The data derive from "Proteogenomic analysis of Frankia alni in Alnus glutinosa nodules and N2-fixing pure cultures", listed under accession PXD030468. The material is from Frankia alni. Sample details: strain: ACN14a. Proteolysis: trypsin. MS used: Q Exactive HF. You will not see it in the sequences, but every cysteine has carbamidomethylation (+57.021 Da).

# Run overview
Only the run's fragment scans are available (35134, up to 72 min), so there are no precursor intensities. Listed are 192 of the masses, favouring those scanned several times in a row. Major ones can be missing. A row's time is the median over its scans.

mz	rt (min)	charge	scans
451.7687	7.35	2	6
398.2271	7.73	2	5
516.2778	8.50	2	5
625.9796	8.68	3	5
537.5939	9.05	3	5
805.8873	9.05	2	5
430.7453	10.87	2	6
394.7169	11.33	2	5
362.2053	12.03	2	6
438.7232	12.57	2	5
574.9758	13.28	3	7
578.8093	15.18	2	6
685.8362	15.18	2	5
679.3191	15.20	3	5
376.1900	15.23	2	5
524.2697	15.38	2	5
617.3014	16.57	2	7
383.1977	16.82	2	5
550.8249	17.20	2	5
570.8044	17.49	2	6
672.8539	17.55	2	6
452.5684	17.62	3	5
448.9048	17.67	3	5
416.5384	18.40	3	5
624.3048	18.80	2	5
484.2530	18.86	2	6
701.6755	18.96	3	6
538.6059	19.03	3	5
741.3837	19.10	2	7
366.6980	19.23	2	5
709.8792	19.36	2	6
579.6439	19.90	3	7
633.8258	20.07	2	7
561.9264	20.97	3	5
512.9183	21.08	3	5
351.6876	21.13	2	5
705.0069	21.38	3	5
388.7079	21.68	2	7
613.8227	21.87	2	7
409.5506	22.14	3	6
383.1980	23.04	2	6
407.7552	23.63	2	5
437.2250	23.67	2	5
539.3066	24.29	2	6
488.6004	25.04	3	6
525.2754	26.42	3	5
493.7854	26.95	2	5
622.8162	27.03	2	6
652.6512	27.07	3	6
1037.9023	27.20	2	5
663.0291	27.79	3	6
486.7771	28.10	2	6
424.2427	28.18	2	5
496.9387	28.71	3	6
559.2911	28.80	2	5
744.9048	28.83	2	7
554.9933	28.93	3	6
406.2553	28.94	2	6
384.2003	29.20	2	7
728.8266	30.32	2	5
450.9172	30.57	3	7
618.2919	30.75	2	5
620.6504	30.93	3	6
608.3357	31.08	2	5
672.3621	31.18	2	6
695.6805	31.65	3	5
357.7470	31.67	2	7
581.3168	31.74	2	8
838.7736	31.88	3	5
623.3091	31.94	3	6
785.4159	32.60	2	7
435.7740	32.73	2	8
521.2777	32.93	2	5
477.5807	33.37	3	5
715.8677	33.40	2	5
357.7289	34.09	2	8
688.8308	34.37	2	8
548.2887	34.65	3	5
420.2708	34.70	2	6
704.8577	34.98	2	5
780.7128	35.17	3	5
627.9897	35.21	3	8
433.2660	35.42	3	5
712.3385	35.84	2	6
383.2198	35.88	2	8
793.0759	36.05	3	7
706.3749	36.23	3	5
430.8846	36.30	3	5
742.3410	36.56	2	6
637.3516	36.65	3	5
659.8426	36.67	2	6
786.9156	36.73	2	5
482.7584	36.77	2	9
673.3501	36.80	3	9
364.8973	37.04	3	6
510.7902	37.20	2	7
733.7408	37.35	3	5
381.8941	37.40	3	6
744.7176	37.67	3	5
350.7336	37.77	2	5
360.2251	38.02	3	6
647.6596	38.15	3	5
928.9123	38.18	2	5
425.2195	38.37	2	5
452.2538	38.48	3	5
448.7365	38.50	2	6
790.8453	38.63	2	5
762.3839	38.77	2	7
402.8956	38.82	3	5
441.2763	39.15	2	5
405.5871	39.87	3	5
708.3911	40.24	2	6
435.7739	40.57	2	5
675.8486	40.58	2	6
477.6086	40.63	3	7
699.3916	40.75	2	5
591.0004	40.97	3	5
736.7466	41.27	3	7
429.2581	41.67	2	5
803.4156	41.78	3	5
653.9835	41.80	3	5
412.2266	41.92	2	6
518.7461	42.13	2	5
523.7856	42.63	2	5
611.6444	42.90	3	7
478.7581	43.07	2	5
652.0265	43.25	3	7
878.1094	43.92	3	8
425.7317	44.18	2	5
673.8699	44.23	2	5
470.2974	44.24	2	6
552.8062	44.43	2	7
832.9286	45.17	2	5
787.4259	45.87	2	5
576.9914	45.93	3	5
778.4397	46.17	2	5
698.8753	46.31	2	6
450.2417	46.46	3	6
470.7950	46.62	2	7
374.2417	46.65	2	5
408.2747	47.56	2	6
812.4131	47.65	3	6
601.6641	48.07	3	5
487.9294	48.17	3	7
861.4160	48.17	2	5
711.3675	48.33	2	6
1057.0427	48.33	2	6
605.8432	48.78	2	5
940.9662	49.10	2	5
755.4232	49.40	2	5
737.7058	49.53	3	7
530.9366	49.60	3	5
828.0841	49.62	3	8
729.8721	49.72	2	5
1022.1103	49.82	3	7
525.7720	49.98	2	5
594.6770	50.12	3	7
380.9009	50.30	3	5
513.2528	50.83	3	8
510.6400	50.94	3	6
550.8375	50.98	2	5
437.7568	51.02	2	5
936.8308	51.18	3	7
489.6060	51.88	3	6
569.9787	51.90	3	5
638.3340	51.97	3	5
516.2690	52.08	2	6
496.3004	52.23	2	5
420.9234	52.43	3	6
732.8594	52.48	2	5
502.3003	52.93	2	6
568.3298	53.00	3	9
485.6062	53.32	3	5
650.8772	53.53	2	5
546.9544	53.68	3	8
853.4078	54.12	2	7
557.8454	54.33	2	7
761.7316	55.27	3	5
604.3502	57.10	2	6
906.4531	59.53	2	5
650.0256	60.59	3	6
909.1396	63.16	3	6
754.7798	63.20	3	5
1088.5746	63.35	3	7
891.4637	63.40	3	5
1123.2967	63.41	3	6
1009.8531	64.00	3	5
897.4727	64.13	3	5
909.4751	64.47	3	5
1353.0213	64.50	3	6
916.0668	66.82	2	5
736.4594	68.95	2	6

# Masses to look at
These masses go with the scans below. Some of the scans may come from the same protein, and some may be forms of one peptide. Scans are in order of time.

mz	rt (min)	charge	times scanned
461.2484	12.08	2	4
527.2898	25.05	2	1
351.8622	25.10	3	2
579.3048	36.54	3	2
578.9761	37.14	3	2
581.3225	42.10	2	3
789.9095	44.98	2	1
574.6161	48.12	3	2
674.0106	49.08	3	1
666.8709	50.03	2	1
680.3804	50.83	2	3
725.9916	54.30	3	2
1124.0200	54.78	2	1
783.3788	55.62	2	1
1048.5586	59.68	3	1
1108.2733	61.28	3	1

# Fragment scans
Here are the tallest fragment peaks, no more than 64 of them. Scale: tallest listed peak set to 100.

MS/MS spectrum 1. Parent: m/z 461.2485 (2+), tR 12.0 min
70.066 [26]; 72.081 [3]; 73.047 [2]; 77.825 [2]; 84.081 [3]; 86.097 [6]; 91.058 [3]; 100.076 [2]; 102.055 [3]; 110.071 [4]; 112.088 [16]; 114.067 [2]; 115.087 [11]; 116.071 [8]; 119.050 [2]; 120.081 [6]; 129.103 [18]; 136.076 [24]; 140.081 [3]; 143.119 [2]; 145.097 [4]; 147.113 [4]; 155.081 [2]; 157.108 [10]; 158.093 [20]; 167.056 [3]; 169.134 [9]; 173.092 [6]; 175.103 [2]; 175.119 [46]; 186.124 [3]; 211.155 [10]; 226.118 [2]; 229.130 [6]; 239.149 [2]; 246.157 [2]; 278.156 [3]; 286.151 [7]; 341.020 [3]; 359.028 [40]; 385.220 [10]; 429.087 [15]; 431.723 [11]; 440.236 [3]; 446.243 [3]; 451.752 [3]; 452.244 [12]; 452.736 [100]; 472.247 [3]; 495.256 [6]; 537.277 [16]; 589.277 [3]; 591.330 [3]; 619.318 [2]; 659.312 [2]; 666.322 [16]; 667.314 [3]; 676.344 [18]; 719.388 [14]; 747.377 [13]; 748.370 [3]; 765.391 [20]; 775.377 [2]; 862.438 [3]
Peak annotations:
175.119  y1 +R
246.157  y2 +A
537.277  y5 +SFG
666.322  y6 +E
765.391  y7 +V
385.220  b3 +RVE
472.247  b4 +S
619.318  b5 +F
676.344  b6 +G
747.377  b7 +A
157.108  y1-H2O
158.093  y1-NH3
229.130  y2-NH3
286.151  y3-NH3
748.370  y7-NH3
239.149  b2-NH3
659.312  b6-NH3
591.330  a5
719.388  a7
452.244  prec-H2O^2
452.736  prec-NH3^2
72.081  immonium V
102.055  immonium E
112.088  immonium R-NH3
120.081  immonium F
Interpretation: RVESFGAR
Confidence: near certain
Not ruled out: none in contention
Protein: Transketolase (TK) (tktB, Q0RP63)

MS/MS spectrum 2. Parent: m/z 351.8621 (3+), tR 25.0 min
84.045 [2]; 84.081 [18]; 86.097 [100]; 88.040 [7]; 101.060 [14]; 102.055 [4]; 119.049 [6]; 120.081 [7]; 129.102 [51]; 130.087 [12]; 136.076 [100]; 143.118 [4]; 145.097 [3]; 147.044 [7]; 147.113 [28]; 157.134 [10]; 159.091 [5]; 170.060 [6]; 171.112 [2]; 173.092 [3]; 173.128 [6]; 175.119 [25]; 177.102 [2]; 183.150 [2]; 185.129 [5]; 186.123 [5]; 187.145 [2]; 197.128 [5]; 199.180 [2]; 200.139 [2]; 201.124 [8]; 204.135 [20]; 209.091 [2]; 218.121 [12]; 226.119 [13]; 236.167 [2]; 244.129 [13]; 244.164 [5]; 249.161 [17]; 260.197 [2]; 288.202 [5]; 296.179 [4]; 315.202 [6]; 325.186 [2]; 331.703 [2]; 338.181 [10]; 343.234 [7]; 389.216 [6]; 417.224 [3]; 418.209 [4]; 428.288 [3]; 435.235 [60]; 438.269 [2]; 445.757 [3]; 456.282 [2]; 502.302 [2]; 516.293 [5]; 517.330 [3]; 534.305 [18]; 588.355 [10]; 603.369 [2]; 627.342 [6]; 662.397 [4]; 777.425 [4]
Peak annotations:
175.119  y1 +R
338.181  y2 +Y
435.235  y3 +P
218.121  y3^2
534.305  y4 +V
662.397  y5 +K
331.703  y5^2
777.425  y6 +D
389.216  y6^2
445.757  y7^2 +L
417.224  y3-H2O
418.209  y3-NH3
516.293  y4-H2O
249.161  a2
197.128  int VP
244.129  int DK
456.282  int LDKV
84.081  immonium K-NH3
86.097  immonium L/I
88.040  immonium D
136.076  immonium Y
Interpretation: YLDKVPYR
Confidence: near certain
Not ruled out: none in contention
Protein: Transketolase (TK) (tktB, Q0RP63)

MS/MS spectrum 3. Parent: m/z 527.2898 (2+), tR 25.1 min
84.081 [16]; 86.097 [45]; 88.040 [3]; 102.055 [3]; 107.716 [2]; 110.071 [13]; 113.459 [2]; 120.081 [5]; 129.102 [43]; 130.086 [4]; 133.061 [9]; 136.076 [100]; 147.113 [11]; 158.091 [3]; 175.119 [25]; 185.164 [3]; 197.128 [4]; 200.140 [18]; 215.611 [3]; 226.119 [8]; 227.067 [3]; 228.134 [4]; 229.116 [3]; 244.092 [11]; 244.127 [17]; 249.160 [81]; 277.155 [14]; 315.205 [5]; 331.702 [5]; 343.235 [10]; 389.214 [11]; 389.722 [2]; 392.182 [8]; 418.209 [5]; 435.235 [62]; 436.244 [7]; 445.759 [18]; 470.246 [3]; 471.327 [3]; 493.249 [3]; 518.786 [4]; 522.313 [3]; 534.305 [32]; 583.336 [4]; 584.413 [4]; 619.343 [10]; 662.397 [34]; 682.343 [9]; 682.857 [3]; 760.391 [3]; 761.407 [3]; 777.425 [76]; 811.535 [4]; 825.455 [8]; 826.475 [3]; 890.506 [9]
Same neutral mass as scan 2, at another charge and at about the same time. The peaks in common include scan 2's y1, y3, y4, y5, y5^2, y6, y6^2 and y7^2.
Peak annotations:
175.119  y1 +R
435.235  y3 +PY
534.305  y4 +V
662.397  y5 +K
331.702  y5^2
777.425  y6 +D
389.214  y6^2
890.506  y7 +L
445.759  y7^2
277.155  b2 +YL
392.182  b3 +D
619.343  b5 +KV
158.091  y1-NH3
418.209  y3-NH3
760.391  y6-NH3
249.160  a2
197.128  int VP
229.116  int LD
244.127  int DK
84.081  immonium K-NH3
86.097  immonium L/I
88.040  immonium D
136.076  immonium Y
Interpretation: YLDKVPYR
Confidence: near certain
Not ruled out: none in contention
Protein: Transketolase (TK) (tktB, Q0RP63)
Another precursor seems to contribute: DQNLLKPVK (2+), giving y1 147.113, b2 244.092, y3 343.235, y4 471.327, y5 584.413, y7 811.535

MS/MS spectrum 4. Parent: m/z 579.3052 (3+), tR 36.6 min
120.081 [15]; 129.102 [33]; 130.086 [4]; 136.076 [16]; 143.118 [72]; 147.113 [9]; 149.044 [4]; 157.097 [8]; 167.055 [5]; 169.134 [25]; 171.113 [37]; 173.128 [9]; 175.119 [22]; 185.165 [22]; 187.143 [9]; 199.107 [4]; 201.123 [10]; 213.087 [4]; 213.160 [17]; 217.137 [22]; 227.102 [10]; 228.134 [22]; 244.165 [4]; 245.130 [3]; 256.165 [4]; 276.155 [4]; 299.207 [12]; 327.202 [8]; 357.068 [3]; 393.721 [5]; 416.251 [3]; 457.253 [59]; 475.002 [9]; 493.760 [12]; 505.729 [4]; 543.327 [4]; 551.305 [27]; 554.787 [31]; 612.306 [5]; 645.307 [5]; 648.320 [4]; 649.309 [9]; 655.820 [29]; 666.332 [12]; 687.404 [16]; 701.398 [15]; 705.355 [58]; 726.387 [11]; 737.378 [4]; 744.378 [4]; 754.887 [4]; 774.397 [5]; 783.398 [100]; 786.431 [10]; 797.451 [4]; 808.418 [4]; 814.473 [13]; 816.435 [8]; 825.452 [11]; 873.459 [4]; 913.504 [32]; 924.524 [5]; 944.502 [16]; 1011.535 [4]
Peak annotations:
175.119  y1 +R
551.305  y4 +GYR
276.155  y4^2
666.332  y5 +N(+0.98)
554.787  y9^2
612.306  y10^2 +D
655.820  y11^2 +S
705.355  y12^2 +V
754.887  y13^2 +V
783.398  y14^2 +G
171.113  b2 +AV
228.134  b3 +G
327.202  b4 +V
649.309  y5-NH3
774.397  y14-H2O^2
143.118  a2
299.207  a4
129.102  int VG-CO
157.097  int VG
185.165  int LV-CO
213.160  int LV
256.165  int VGV
136.076  immonium Y
Interpretation: AVGVVSDTELVN(+0.98)GYRR
Confidence: near certain
Not ruled out: none in contention
Protein: Transketolase (TK) (tktB, Q0RP63)

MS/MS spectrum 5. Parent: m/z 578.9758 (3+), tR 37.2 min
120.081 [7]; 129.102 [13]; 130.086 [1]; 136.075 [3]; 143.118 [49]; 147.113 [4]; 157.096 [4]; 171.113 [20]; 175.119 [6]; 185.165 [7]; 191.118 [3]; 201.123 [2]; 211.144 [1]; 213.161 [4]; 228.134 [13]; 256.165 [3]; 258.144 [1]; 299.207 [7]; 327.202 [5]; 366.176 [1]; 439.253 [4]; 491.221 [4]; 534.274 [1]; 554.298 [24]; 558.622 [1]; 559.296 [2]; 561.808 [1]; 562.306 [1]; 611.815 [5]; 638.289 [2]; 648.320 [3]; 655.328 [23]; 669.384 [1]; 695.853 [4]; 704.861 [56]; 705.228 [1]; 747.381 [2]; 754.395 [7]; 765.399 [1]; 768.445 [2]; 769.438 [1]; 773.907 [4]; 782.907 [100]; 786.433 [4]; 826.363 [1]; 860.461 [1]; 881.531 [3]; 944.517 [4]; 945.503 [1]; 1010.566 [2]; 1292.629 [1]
Compared with scan 4, this peptide measures about 0.99 Da lighter. Recurring here: scan 4's b2, b3, b4 and y1. Moved by the same mass, divided by the ion's charge: scan 4's y9^2 to 554.298, y10^2 to 611.815, y11^2 to 655.328, y12^2 to 704.861, y13^2 to 754.395.
Peak annotations:
175.119  y1 +R
439.253  y7^2
554.298  y9^2 +TE
611.815  y10^2 +D
655.328  y11^2 +S
704.861  y12^2 +V
754.395  y13^2 +V
782.907  y14^2 +G
171.113  b2 +AV
228.134  b3 +G
327.202  b4 +V
534.274  y4-NH3
648.320  y5-NH3
1292.629  y11-NH3
695.853  y12-H2O^2
773.907  y14-H2O^2
143.118  a2
299.207  a4
129.102  int VG-CO
157.096  int VG
185.165  int LV-CO
213.161  int LV
256.165  int VGV
136.075  immonium Y
Interpretation: AVGVVSDTELVNGYRR
Confidence: near certain
Not ruled out: none in contention
Protein: Transketolase (TK) (tktB, Q0RP63)

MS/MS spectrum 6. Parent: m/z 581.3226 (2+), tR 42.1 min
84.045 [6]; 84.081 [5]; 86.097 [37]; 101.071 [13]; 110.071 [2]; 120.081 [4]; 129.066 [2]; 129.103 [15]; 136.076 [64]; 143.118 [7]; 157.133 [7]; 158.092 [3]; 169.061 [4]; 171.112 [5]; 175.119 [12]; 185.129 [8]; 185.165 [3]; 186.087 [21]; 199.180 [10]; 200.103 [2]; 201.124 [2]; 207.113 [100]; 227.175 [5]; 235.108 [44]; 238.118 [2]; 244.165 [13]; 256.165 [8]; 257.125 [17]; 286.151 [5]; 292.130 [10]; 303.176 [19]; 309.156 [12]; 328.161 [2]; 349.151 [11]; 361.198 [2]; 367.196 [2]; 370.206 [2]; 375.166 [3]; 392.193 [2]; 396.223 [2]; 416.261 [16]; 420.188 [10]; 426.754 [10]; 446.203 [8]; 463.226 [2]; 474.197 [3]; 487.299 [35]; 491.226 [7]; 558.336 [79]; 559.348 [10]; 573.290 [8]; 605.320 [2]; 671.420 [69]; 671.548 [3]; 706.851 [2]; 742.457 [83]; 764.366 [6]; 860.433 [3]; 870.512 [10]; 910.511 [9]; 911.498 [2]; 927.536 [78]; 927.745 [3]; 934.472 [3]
Peak annotations:
175.119  y1 +R
303.176  y3 +GA
416.261  y4 +L
487.299  y5 +A
558.336  y6 +A
671.420  y7 +L
742.457  y8 +A
870.512  y9 +Q
927.536  y10 +G
235.108  b2 +AY
292.130  b3 +G
420.188  b4 +Q
491.226  b5 +A
158.092  y1-NH3
286.151  y3-NH3
910.511  y10-NH3
474.197  b5-NH3
207.113  a2
392.193  a4
129.066  int GA
143.118  int LG-CO
157.133  int AL-CO
171.112  int LG
185.129  int AL
186.087  int GQ
200.103  int QA
256.165  int ALA
257.125  int GQA
349.151  int YGQ
370.206  int GQAL
84.045  immonium Q-NH3
86.097  immonium L/I
101.071  immonium Q
136.076  immonium Y
Interpretation: AYGQALAALGAR
Confidence: near certain
Not ruled out: none in contention
Protein: Transketolase (TK) (tktB, Q0RP63)

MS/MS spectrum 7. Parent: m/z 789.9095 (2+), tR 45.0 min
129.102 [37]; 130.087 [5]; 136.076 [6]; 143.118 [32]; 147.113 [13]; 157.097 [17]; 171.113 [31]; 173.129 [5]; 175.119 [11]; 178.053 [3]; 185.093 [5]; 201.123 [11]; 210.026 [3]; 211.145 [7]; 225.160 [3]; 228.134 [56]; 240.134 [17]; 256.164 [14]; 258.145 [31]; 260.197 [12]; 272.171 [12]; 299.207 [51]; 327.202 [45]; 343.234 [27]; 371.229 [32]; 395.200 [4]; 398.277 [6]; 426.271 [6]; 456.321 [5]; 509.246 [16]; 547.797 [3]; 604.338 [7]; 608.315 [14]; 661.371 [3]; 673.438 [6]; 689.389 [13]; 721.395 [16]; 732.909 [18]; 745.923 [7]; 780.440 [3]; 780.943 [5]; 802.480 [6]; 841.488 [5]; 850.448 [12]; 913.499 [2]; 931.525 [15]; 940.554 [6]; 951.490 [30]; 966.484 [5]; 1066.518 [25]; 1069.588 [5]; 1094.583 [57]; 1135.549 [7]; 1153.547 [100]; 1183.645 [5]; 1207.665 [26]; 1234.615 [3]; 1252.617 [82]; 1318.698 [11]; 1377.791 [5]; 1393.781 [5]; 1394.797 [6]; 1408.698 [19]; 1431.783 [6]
Against scan 5, the neutral mass is about 156.10 Da lighter. Recurring here: scan 5's b2, b3, b4 and y1.
Peak annotations:
175.119  y1 +R
395.200  y3 +GY
509.246  y4 +N
608.315  y5 +V
721.395  y6 +L
850.448  y7 +E
951.490  y8 +T
1066.518  y9 +D
1153.547  y10 +S
1252.617  y11 +V
1408.698  y13 +GV
171.113  b2 +AV
228.134  b3 +G
327.202  b4 +V
426.271  b5 +V
1234.615  y11-H2O
143.118  a2
299.207  a4
398.277  a5
129.102  int VG-CO
157.097  int VG
256.164  int VGV
136.076  immonium Y
Interpretation: AVGVVSDTELVNGYR
Confidence: near certain
Not ruled out: none in contention
Protein: Transketolase (TK) (tktB, Q0RP63)
Another precursor seems to contribute: ISGLIYEETRGVLK (2+), giving y1 147.113, b2 201.123, b3 258.145, y2 260.197, b4 371.229, y6 673.438, y7 802.480, y8 931.525, y9 1094.583, y10 1207.665, b12 1318.698, b13 1431.783

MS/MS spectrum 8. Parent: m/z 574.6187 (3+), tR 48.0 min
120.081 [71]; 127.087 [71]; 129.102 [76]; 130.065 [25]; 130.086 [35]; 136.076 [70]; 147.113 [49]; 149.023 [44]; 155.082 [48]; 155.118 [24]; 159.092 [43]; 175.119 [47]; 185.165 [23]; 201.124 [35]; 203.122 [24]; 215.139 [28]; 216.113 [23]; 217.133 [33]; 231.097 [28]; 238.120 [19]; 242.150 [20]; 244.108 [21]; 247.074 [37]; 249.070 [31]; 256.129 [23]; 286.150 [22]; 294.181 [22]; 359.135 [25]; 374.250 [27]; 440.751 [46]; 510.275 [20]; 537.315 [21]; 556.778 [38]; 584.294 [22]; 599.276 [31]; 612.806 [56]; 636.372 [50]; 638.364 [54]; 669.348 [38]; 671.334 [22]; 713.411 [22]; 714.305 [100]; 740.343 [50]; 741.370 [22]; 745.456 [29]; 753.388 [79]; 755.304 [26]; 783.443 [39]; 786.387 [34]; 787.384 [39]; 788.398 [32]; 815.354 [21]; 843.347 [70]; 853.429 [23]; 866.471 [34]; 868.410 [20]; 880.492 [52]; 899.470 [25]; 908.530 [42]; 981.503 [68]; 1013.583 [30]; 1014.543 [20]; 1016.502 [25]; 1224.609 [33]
Peak annotations:
175.119  y1 +R
374.250  y3 +AK
537.315  y4 +Y
638.364  y5 +T
753.388  y6 +D
866.471  y7 +L
981.503  y8 +D
584.294  y9^2 +W
1224.609  y10 +G
612.806  y10^2
669.348  y11^2 +L
155.082  b2 +GP
256.129  b3 +T
238.120  b3-H2O
127.087  a2
359.135  int GWD
136.076  immonium Y
159.092  immonium W
Interpretation: GPTELGWDLDTYAKR
Confidence: near certain
Not ruled out: none in contention
Protein: Transketolase (TK) (tktB, Q0RP63)

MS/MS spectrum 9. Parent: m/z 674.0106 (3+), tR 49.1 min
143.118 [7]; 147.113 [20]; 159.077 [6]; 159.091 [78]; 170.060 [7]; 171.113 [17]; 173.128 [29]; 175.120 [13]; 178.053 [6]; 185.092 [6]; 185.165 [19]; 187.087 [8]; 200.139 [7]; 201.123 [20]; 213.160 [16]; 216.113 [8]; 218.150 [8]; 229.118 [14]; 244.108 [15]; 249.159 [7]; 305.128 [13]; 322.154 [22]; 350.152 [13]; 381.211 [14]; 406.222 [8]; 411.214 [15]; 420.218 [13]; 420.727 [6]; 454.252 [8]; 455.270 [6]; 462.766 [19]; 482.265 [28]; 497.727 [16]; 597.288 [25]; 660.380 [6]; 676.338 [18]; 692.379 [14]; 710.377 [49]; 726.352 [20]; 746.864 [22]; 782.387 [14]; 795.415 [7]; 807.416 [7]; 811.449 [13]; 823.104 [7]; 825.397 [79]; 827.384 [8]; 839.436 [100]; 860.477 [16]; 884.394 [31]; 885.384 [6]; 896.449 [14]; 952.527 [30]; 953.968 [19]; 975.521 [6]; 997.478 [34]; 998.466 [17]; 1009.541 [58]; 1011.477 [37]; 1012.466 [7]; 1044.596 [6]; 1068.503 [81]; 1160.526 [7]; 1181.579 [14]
Peak annotations:
147.113  y1 +K
218.150  y2 +A
381.211  y3 +Y
482.265  y4 +T
597.288  y5 +D
710.377  y6 +L
825.397  y7 +D
1011.477  y8 +W
1068.503  y9 +G
1181.579  y10 +L
953.968  y17^2
171.113  b2 +LG
455.270  b4 +QR
839.436  b8
420.218  b8^2
952.527  b9 +L
1009.541  b10 +G
200.139  y2-H2O
201.123  y2-NH3
497.727  y8-NH3^2
692.379  b7-H2O
411.214  b8-H2O^2
143.118  a2
216.113  int GW-CO
229.118  int DL
244.108  int GW
159.091  immonium W
Interpretation: LGQRGPTELGWDLDTYAK
Confidence: near certain
Not ruled out: none in contention
Protein: Transketolase (TK) (tktB, Q0RP63)

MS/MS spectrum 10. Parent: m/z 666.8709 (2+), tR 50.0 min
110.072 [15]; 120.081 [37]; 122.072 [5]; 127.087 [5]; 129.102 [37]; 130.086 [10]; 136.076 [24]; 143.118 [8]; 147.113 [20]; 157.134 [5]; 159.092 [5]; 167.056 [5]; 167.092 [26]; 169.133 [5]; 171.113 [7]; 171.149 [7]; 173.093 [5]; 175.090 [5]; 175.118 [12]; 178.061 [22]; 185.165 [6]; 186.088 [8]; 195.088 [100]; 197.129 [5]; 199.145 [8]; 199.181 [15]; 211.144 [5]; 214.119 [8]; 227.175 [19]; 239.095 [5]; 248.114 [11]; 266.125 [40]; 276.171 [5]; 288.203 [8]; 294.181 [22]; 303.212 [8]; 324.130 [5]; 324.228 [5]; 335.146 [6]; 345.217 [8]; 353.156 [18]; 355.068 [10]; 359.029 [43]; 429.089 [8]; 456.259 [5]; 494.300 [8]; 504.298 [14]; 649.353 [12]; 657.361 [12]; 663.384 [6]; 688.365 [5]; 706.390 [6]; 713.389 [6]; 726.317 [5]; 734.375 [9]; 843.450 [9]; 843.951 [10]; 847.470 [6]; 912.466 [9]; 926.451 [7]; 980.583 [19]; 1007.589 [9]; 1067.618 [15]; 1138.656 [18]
Peak annotations:
147.113  y1 +K
294.181  y2 +F
494.300  y4 +SI
657.361  y5 +Y
980.583  y8 +PLI
1067.618  y9 +S
1138.656  y10 +A
195.088  b2 +GH
266.125  b3 +A
353.156  b4 +S
129.102  y1-H2O
130.086  y1-NH3
276.171  y2-H2O
248.114  b3-H2O
335.146  b4-H2O
167.092  a2
199.181  int LI-CO
211.144  int PL
227.175  int LI
324.228  int PLI
110.072  immonium H
120.081  immonium F
136.076  immonium Y
Interpretation: GHASPLIYSIFK
Confidence: near certain
Not ruled out: none in contention
Protein: Transketolase (TK) (tktB, Q0RP63)

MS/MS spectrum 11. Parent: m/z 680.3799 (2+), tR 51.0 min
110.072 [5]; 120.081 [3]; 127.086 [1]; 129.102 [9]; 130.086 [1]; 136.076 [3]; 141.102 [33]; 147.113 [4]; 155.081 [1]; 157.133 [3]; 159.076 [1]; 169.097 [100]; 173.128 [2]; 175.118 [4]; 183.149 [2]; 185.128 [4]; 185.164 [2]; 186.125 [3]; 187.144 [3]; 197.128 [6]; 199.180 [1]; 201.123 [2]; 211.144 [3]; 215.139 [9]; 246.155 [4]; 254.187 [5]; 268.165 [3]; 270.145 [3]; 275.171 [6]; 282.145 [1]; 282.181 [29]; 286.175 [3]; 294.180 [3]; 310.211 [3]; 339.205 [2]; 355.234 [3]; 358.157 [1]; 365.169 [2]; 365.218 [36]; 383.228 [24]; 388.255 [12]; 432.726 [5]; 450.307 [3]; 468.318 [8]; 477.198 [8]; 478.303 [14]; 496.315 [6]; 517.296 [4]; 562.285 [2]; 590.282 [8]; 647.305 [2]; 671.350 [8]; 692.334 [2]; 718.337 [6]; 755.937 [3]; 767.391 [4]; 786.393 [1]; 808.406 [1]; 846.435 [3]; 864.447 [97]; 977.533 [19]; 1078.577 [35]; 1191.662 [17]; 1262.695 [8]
Peak annotations:
147.113  y1 +K
275.171  y3 +GA
388.255  y4 +L
517.296  y5 +E
767.391  y7 +SY
864.447  y8 +P
432.726  y8^2
977.533  y9 +L
1078.577  y10 +T
1191.662  y11 +I
1262.695  y12 +A
169.097  b2 +PA
282.181  b3 +I
383.228  b4 +T
496.315  b5 +L
129.102  y1-H2O
130.086  y1-NH3
201.123  y2-NH3
846.435  y8-H2O
365.218  b4-H2O
478.303  b5-H2O
141.102  a2
254.187  a3
355.234  a4
468.318  a5
157.133  int AI-CO
183.149  int LP-CO
185.128  int AI
187.144  int IT-CO
197.128  int IT-H2O
211.144  int LP
215.139  int IT
268.165  int AIT-H2O
286.175  int AIT
477.198  int PSYE
590.282  int PSYEL
647.305  int PSYELG
136.076  immonium Y
Interpretation: PAITLPSYELGAK
Confidence: near certain
Not ruled out: none in contention
Protein: Transketolase (TK) (tktB, Q0RP63)

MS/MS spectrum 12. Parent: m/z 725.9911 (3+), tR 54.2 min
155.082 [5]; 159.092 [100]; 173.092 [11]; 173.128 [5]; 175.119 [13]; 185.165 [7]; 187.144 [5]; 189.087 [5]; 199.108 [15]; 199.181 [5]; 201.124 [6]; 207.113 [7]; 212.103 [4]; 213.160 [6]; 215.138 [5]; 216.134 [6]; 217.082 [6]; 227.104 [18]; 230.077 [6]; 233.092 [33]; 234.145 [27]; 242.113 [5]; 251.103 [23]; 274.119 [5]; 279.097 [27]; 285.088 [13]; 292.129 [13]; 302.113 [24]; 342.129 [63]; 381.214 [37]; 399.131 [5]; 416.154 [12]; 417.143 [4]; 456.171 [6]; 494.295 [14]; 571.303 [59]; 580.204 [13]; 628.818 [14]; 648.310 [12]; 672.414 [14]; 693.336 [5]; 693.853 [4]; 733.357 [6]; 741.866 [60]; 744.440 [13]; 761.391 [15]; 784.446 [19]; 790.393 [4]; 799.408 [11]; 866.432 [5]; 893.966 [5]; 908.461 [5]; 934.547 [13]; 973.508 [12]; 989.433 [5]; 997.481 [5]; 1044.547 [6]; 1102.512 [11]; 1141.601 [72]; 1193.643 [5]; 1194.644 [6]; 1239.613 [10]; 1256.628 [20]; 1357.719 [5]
Peak annotations:
234.145  y2 +SK
381.214  y3 +F
494.295  y4 +I
744.440  y6 +HL
973.508  y8 +ND
1044.547  y9 +A
1141.601  y10 +P
571.303  y10^2
1256.628  y11 +D
628.818  y11^2
693.336  y12^2 +E
741.866  y13^2 +P
279.097  b2 +YD
580.204  b4 +WD
216.134  y2-H2O
733.357  y13-NH3^2
251.103  a2
199.108  int PE-CO
212.103  int NP
227.104  int PE
230.077  int DN
274.119  int DW-CO
302.113  int DW
342.129  int PED
416.154  int WDN
417.143  int DWD
456.171  int DNPE
648.310  int PANDHL
159.092  immonium W
Interpretation: YDWDNPEDPANDHLIFSK
Confidence: near certain
Not ruled out: none in contention
Protein: Transketolase (TK) (tktB, Q0RP63)

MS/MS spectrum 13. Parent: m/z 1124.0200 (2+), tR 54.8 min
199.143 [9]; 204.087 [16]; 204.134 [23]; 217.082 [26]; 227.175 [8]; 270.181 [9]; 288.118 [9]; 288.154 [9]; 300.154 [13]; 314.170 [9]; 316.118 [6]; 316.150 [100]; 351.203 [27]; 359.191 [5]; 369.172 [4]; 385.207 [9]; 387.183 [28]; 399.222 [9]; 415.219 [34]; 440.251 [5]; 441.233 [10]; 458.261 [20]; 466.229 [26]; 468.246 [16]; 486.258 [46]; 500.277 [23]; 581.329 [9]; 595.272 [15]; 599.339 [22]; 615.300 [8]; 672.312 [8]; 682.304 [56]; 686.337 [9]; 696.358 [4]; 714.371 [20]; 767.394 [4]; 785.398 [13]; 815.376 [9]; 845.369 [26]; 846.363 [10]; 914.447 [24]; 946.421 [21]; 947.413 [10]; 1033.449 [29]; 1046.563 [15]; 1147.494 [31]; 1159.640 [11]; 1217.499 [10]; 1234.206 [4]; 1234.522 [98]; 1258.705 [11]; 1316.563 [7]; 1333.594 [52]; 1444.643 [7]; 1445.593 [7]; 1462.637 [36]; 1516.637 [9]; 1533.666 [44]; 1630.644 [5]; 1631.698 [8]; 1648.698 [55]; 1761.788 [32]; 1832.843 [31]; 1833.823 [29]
Peak annotations:
204.134  y2 +GK
351.203  y3 +F
466.229  y4 +D
595.272  y5 +E
682.304  y6 +S
845.369  y7 +Y
946.421  y8 +T
1033.449  y9 +S
1147.494  y10 +N
1234.522  y11 +S
1333.594  y12 +V
1462.637  y13 +E
1533.666  y14 +A
1648.698  y15 +D
1761.788  y16 +L
217.082  b2 +TD
316.150  b3 +V
415.219  b4 +V
486.258  b5 +A
599.339  b6 +L
714.371  b7 +D
785.398  b8 +A
914.447  b9 +E
1217.499  y11-NH3
1316.563  y12-NH3
1445.593  y13-NH3
1516.637  y14-NH3
468.246  b5-H2O
581.329  b6-H2O
696.358  b7-H2O
767.394  b8-H2O
288.154  a3
458.261  a5
199.143  int VV
270.181  int VVA
300.154  int ALD
314.170  int DVV
385.207  int DVVA
399.222  int VALD
Interpretation: TDVVALDAEVSNSTYSEDFGK
Confidence: near certain
Not ruled out: none in contention
Protein: Transketolase (TK) (tktB, Q0RP63)

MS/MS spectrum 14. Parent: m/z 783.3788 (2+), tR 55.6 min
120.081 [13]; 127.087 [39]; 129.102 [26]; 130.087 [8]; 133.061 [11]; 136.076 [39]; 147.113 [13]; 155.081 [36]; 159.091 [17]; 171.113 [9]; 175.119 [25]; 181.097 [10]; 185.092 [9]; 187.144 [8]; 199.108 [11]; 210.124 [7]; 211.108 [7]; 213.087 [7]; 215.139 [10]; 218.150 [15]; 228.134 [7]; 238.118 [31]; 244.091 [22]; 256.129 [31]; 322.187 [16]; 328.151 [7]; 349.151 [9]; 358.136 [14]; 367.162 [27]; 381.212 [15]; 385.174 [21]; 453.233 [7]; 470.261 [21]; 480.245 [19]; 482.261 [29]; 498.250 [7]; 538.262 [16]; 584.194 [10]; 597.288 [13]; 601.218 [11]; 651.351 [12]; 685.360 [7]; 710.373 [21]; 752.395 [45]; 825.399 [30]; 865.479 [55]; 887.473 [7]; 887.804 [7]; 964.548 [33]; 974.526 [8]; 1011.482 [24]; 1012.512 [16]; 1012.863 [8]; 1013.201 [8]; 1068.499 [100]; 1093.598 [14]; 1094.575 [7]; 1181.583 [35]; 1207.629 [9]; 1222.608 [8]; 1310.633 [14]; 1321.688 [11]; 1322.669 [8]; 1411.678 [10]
Relative to scan 8, the neutral mass is about 156.09 Da lighter. The peaks in common include scan 8's b2 and b3. Moved by the same mass: that scan's y5 to 482.261 (y4 here), y6 to 597.288 (y5 here), y7 to 710.373 (y6 here), y8 to 825.399 (y7 here), y10 to 1068.499 (y9 here).
Peak annotations:
147.113  y1 +K
218.150  y2 +A
381.212  y3 +Y
482.261  y4 +T
597.288  y5 +D
710.373  y6 +L
825.399  y7 +D
1011.482  y8 +W
1068.499  y9 +G
1181.583  y10 +L
1310.633  y11 +E
1411.678  y12 +T
155.081  b2 +GP
256.129  b3 +T
385.174  b4 +E
129.102  y1-H2O
130.087  y1-NH3
238.118  b3-H2O
367.162  b4-H2O
480.245  b5-H2O
127.087  a2
228.134  a3
171.113  int LG
181.097  int PT-H2O
199.108  int PT
328.151  int PTE
136.076  immonium Y
159.091  immonium W
Interpretation: GPTELGWDLDTYAK
Confidence: near certain
Not ruled out: none in contention
Protein: Transketolase (TK) (tktB, Q0RP63)

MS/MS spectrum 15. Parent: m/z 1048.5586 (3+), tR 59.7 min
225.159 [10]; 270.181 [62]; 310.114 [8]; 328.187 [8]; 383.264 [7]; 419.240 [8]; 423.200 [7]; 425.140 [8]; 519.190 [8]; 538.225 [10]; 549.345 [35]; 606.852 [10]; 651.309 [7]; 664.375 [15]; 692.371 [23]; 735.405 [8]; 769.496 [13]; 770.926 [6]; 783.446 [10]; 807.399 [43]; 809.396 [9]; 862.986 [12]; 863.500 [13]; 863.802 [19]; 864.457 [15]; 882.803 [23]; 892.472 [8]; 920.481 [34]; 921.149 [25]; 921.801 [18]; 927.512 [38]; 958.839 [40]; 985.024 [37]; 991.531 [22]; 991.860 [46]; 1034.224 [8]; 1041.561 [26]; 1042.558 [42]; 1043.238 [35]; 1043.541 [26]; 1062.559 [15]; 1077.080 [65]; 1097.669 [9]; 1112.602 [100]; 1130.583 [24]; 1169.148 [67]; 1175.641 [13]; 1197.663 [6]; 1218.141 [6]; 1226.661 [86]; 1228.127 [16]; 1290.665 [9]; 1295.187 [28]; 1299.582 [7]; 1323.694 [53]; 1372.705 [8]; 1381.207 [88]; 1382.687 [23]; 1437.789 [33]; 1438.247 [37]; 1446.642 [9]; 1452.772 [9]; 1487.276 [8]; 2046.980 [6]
Peak annotations:
769.496  y7
1097.669  y10 +ATR
549.345  y10^2
606.852  y11^2 +D
735.405  y14^2 +GAE
770.926  y15^2 +A
862.986  y17^2 +AL
927.512  y18^2 +E
985.024  y19^2 +D
1041.561  y20^2 +I
1077.080  y21^2 +A
1112.602  y22^2 +A
1169.148  y23^2 +I
1226.661  y24^2 +D
1295.187  y25^2 +H
1323.694  y26^2 +G
1381.207  y27^2 +D
958.839  y28^3 +I
1487.276  y29^2 +V
991.860  y29^3
270.181  b3 +AVV
383.264  b4 +I
692.371  b7 +DGH
807.399  b8 +D
920.481  b9 +I
991.531  b10 +A
1062.559  b11 +A
1175.641  b12 +I
1290.665  b13 +D
2046.980  b21
1452.772  y14-NH3
1218.141  y24-NH3^2
1372.705  y27-NH3^2
664.375  a7
1042.558  prec-H2O^3
310.114  int DGH
328.187  int VID
423.200  int IDGH
425.140  int DGHD
Interpretation: AVVIDGHDIAAIDEALAGAEDATRPTVILAR
Confidence: near certain
Not ruled out: none in contention
Protein: Transketolase (TK) (tktB, Q0RP63)

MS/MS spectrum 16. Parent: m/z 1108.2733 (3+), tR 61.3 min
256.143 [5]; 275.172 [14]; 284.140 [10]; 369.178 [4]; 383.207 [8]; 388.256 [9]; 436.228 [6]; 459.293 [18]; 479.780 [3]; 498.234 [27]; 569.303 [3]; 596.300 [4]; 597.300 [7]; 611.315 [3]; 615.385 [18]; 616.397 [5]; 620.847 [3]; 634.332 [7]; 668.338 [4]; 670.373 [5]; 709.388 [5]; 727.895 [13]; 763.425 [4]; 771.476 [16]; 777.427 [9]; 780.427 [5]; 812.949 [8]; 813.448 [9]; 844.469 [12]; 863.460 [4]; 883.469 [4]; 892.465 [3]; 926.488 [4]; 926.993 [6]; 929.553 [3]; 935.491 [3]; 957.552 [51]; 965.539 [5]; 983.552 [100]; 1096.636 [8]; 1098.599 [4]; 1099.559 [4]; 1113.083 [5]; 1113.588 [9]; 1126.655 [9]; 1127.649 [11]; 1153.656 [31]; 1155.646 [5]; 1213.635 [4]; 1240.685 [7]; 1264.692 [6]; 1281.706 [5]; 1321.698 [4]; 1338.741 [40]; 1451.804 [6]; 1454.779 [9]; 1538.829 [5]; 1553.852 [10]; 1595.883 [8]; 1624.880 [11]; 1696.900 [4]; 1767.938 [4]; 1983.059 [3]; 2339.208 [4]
Peak annotations:
275.172  y3 +AGK
388.256  y4 +L
459.293  y5 +A
615.385  y7 +GV
771.476  y9 +GV
983.552  y11 +PD
1096.636  y12 +L
1153.656  y13 +G
1281.706  y14 +Q
1338.741  y15 +G
1451.804  y16 +L
1538.829  y17 +S
1595.883  y18 +G
1696.900  y19 +T
1767.938  y20 +A
436.228  b4
634.332  b6 +PT
844.469  b8 +PI
957.552  b9 +L
1240.685  b11 +PW
620.847  b11^2
670.373  b12^2 +V
1454.779  b13 +D
727.895  b13^2
1553.852  b14 +V
777.427  b14^2
1624.880  b15 +A
812.949  b15^2
863.460  b16^2 +T
935.491  b18^2 +GS
1983.059  b19 +L
1113.083  b22^2 +GQG
965.539  y11-H2O
1264.692  y14-NH3
1321.698  y15-NH3
883.469  b17-NH3^2
926.488  b18-H2O^2
926.993  b18-NH3^2
929.553  a9
256.143  int PW-CO
284.140  int PW
369.178  int PDGV
383.207  int PWV
498.234  int PWVD
597.300  int PWVDV
668.338  int PWVDVA
813.448  b15^2 M+1
1113.588  b22^2 M+1
Interpretation: LQGHPTPILPWVDVATGSLGQGLPDGVGVALAGK picked at isotope +2
Confidence: near certain
Not ruled out: none in contention
Protein: Transketolase (TK) (tktB, Q0RP63)

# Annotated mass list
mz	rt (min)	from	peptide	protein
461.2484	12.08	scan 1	RVESFGAR	tktB
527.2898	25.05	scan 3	YLDKVPYR	tktB
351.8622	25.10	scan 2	YLDKVPYR	tktB
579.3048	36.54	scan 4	AVGVVSDTELVN(+0.98)GYRR	tktB
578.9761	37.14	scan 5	AVGVVSDTELVNGYRR	tktB
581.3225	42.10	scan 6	AYGQALAALGAR	tktB
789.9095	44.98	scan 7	AVGVVSDTELVNGYR	tktB
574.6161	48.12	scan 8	GPTELGWDLDTYAKR	tktB
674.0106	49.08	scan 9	LGQRGPTELGWDLDTYAK	tktB
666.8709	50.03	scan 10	GHASPLIYSIFK	tktB
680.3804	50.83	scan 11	PAITLPSYELGAK	tktB
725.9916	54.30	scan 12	YDWDNPEDPANDHLIFSK	tktB
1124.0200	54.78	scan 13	TDVVALDAEVSNSTYSEDFGK	tktB
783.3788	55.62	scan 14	GPTELGWDLDTYAK	tktB
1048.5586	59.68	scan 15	AVVIDGHDIAAIDEALAGAEDATRPTVILAR	tktB
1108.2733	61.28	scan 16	LQGHPTPILPWVDVATGSLGQGLPDGVGVALAGK picked at isotope +2	tktB

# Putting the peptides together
- Scans 1, 2, 3, 4, 5, 6, 7, 8, 9, 10, 11, 12, 13, 14, 15 and 16: 14 peptides of Transketolase (TK) (tktB, Q0RP63). These scans cover residues 17-62, 67-108, 147-203, 262-274 and 280-312 of its 580 residues.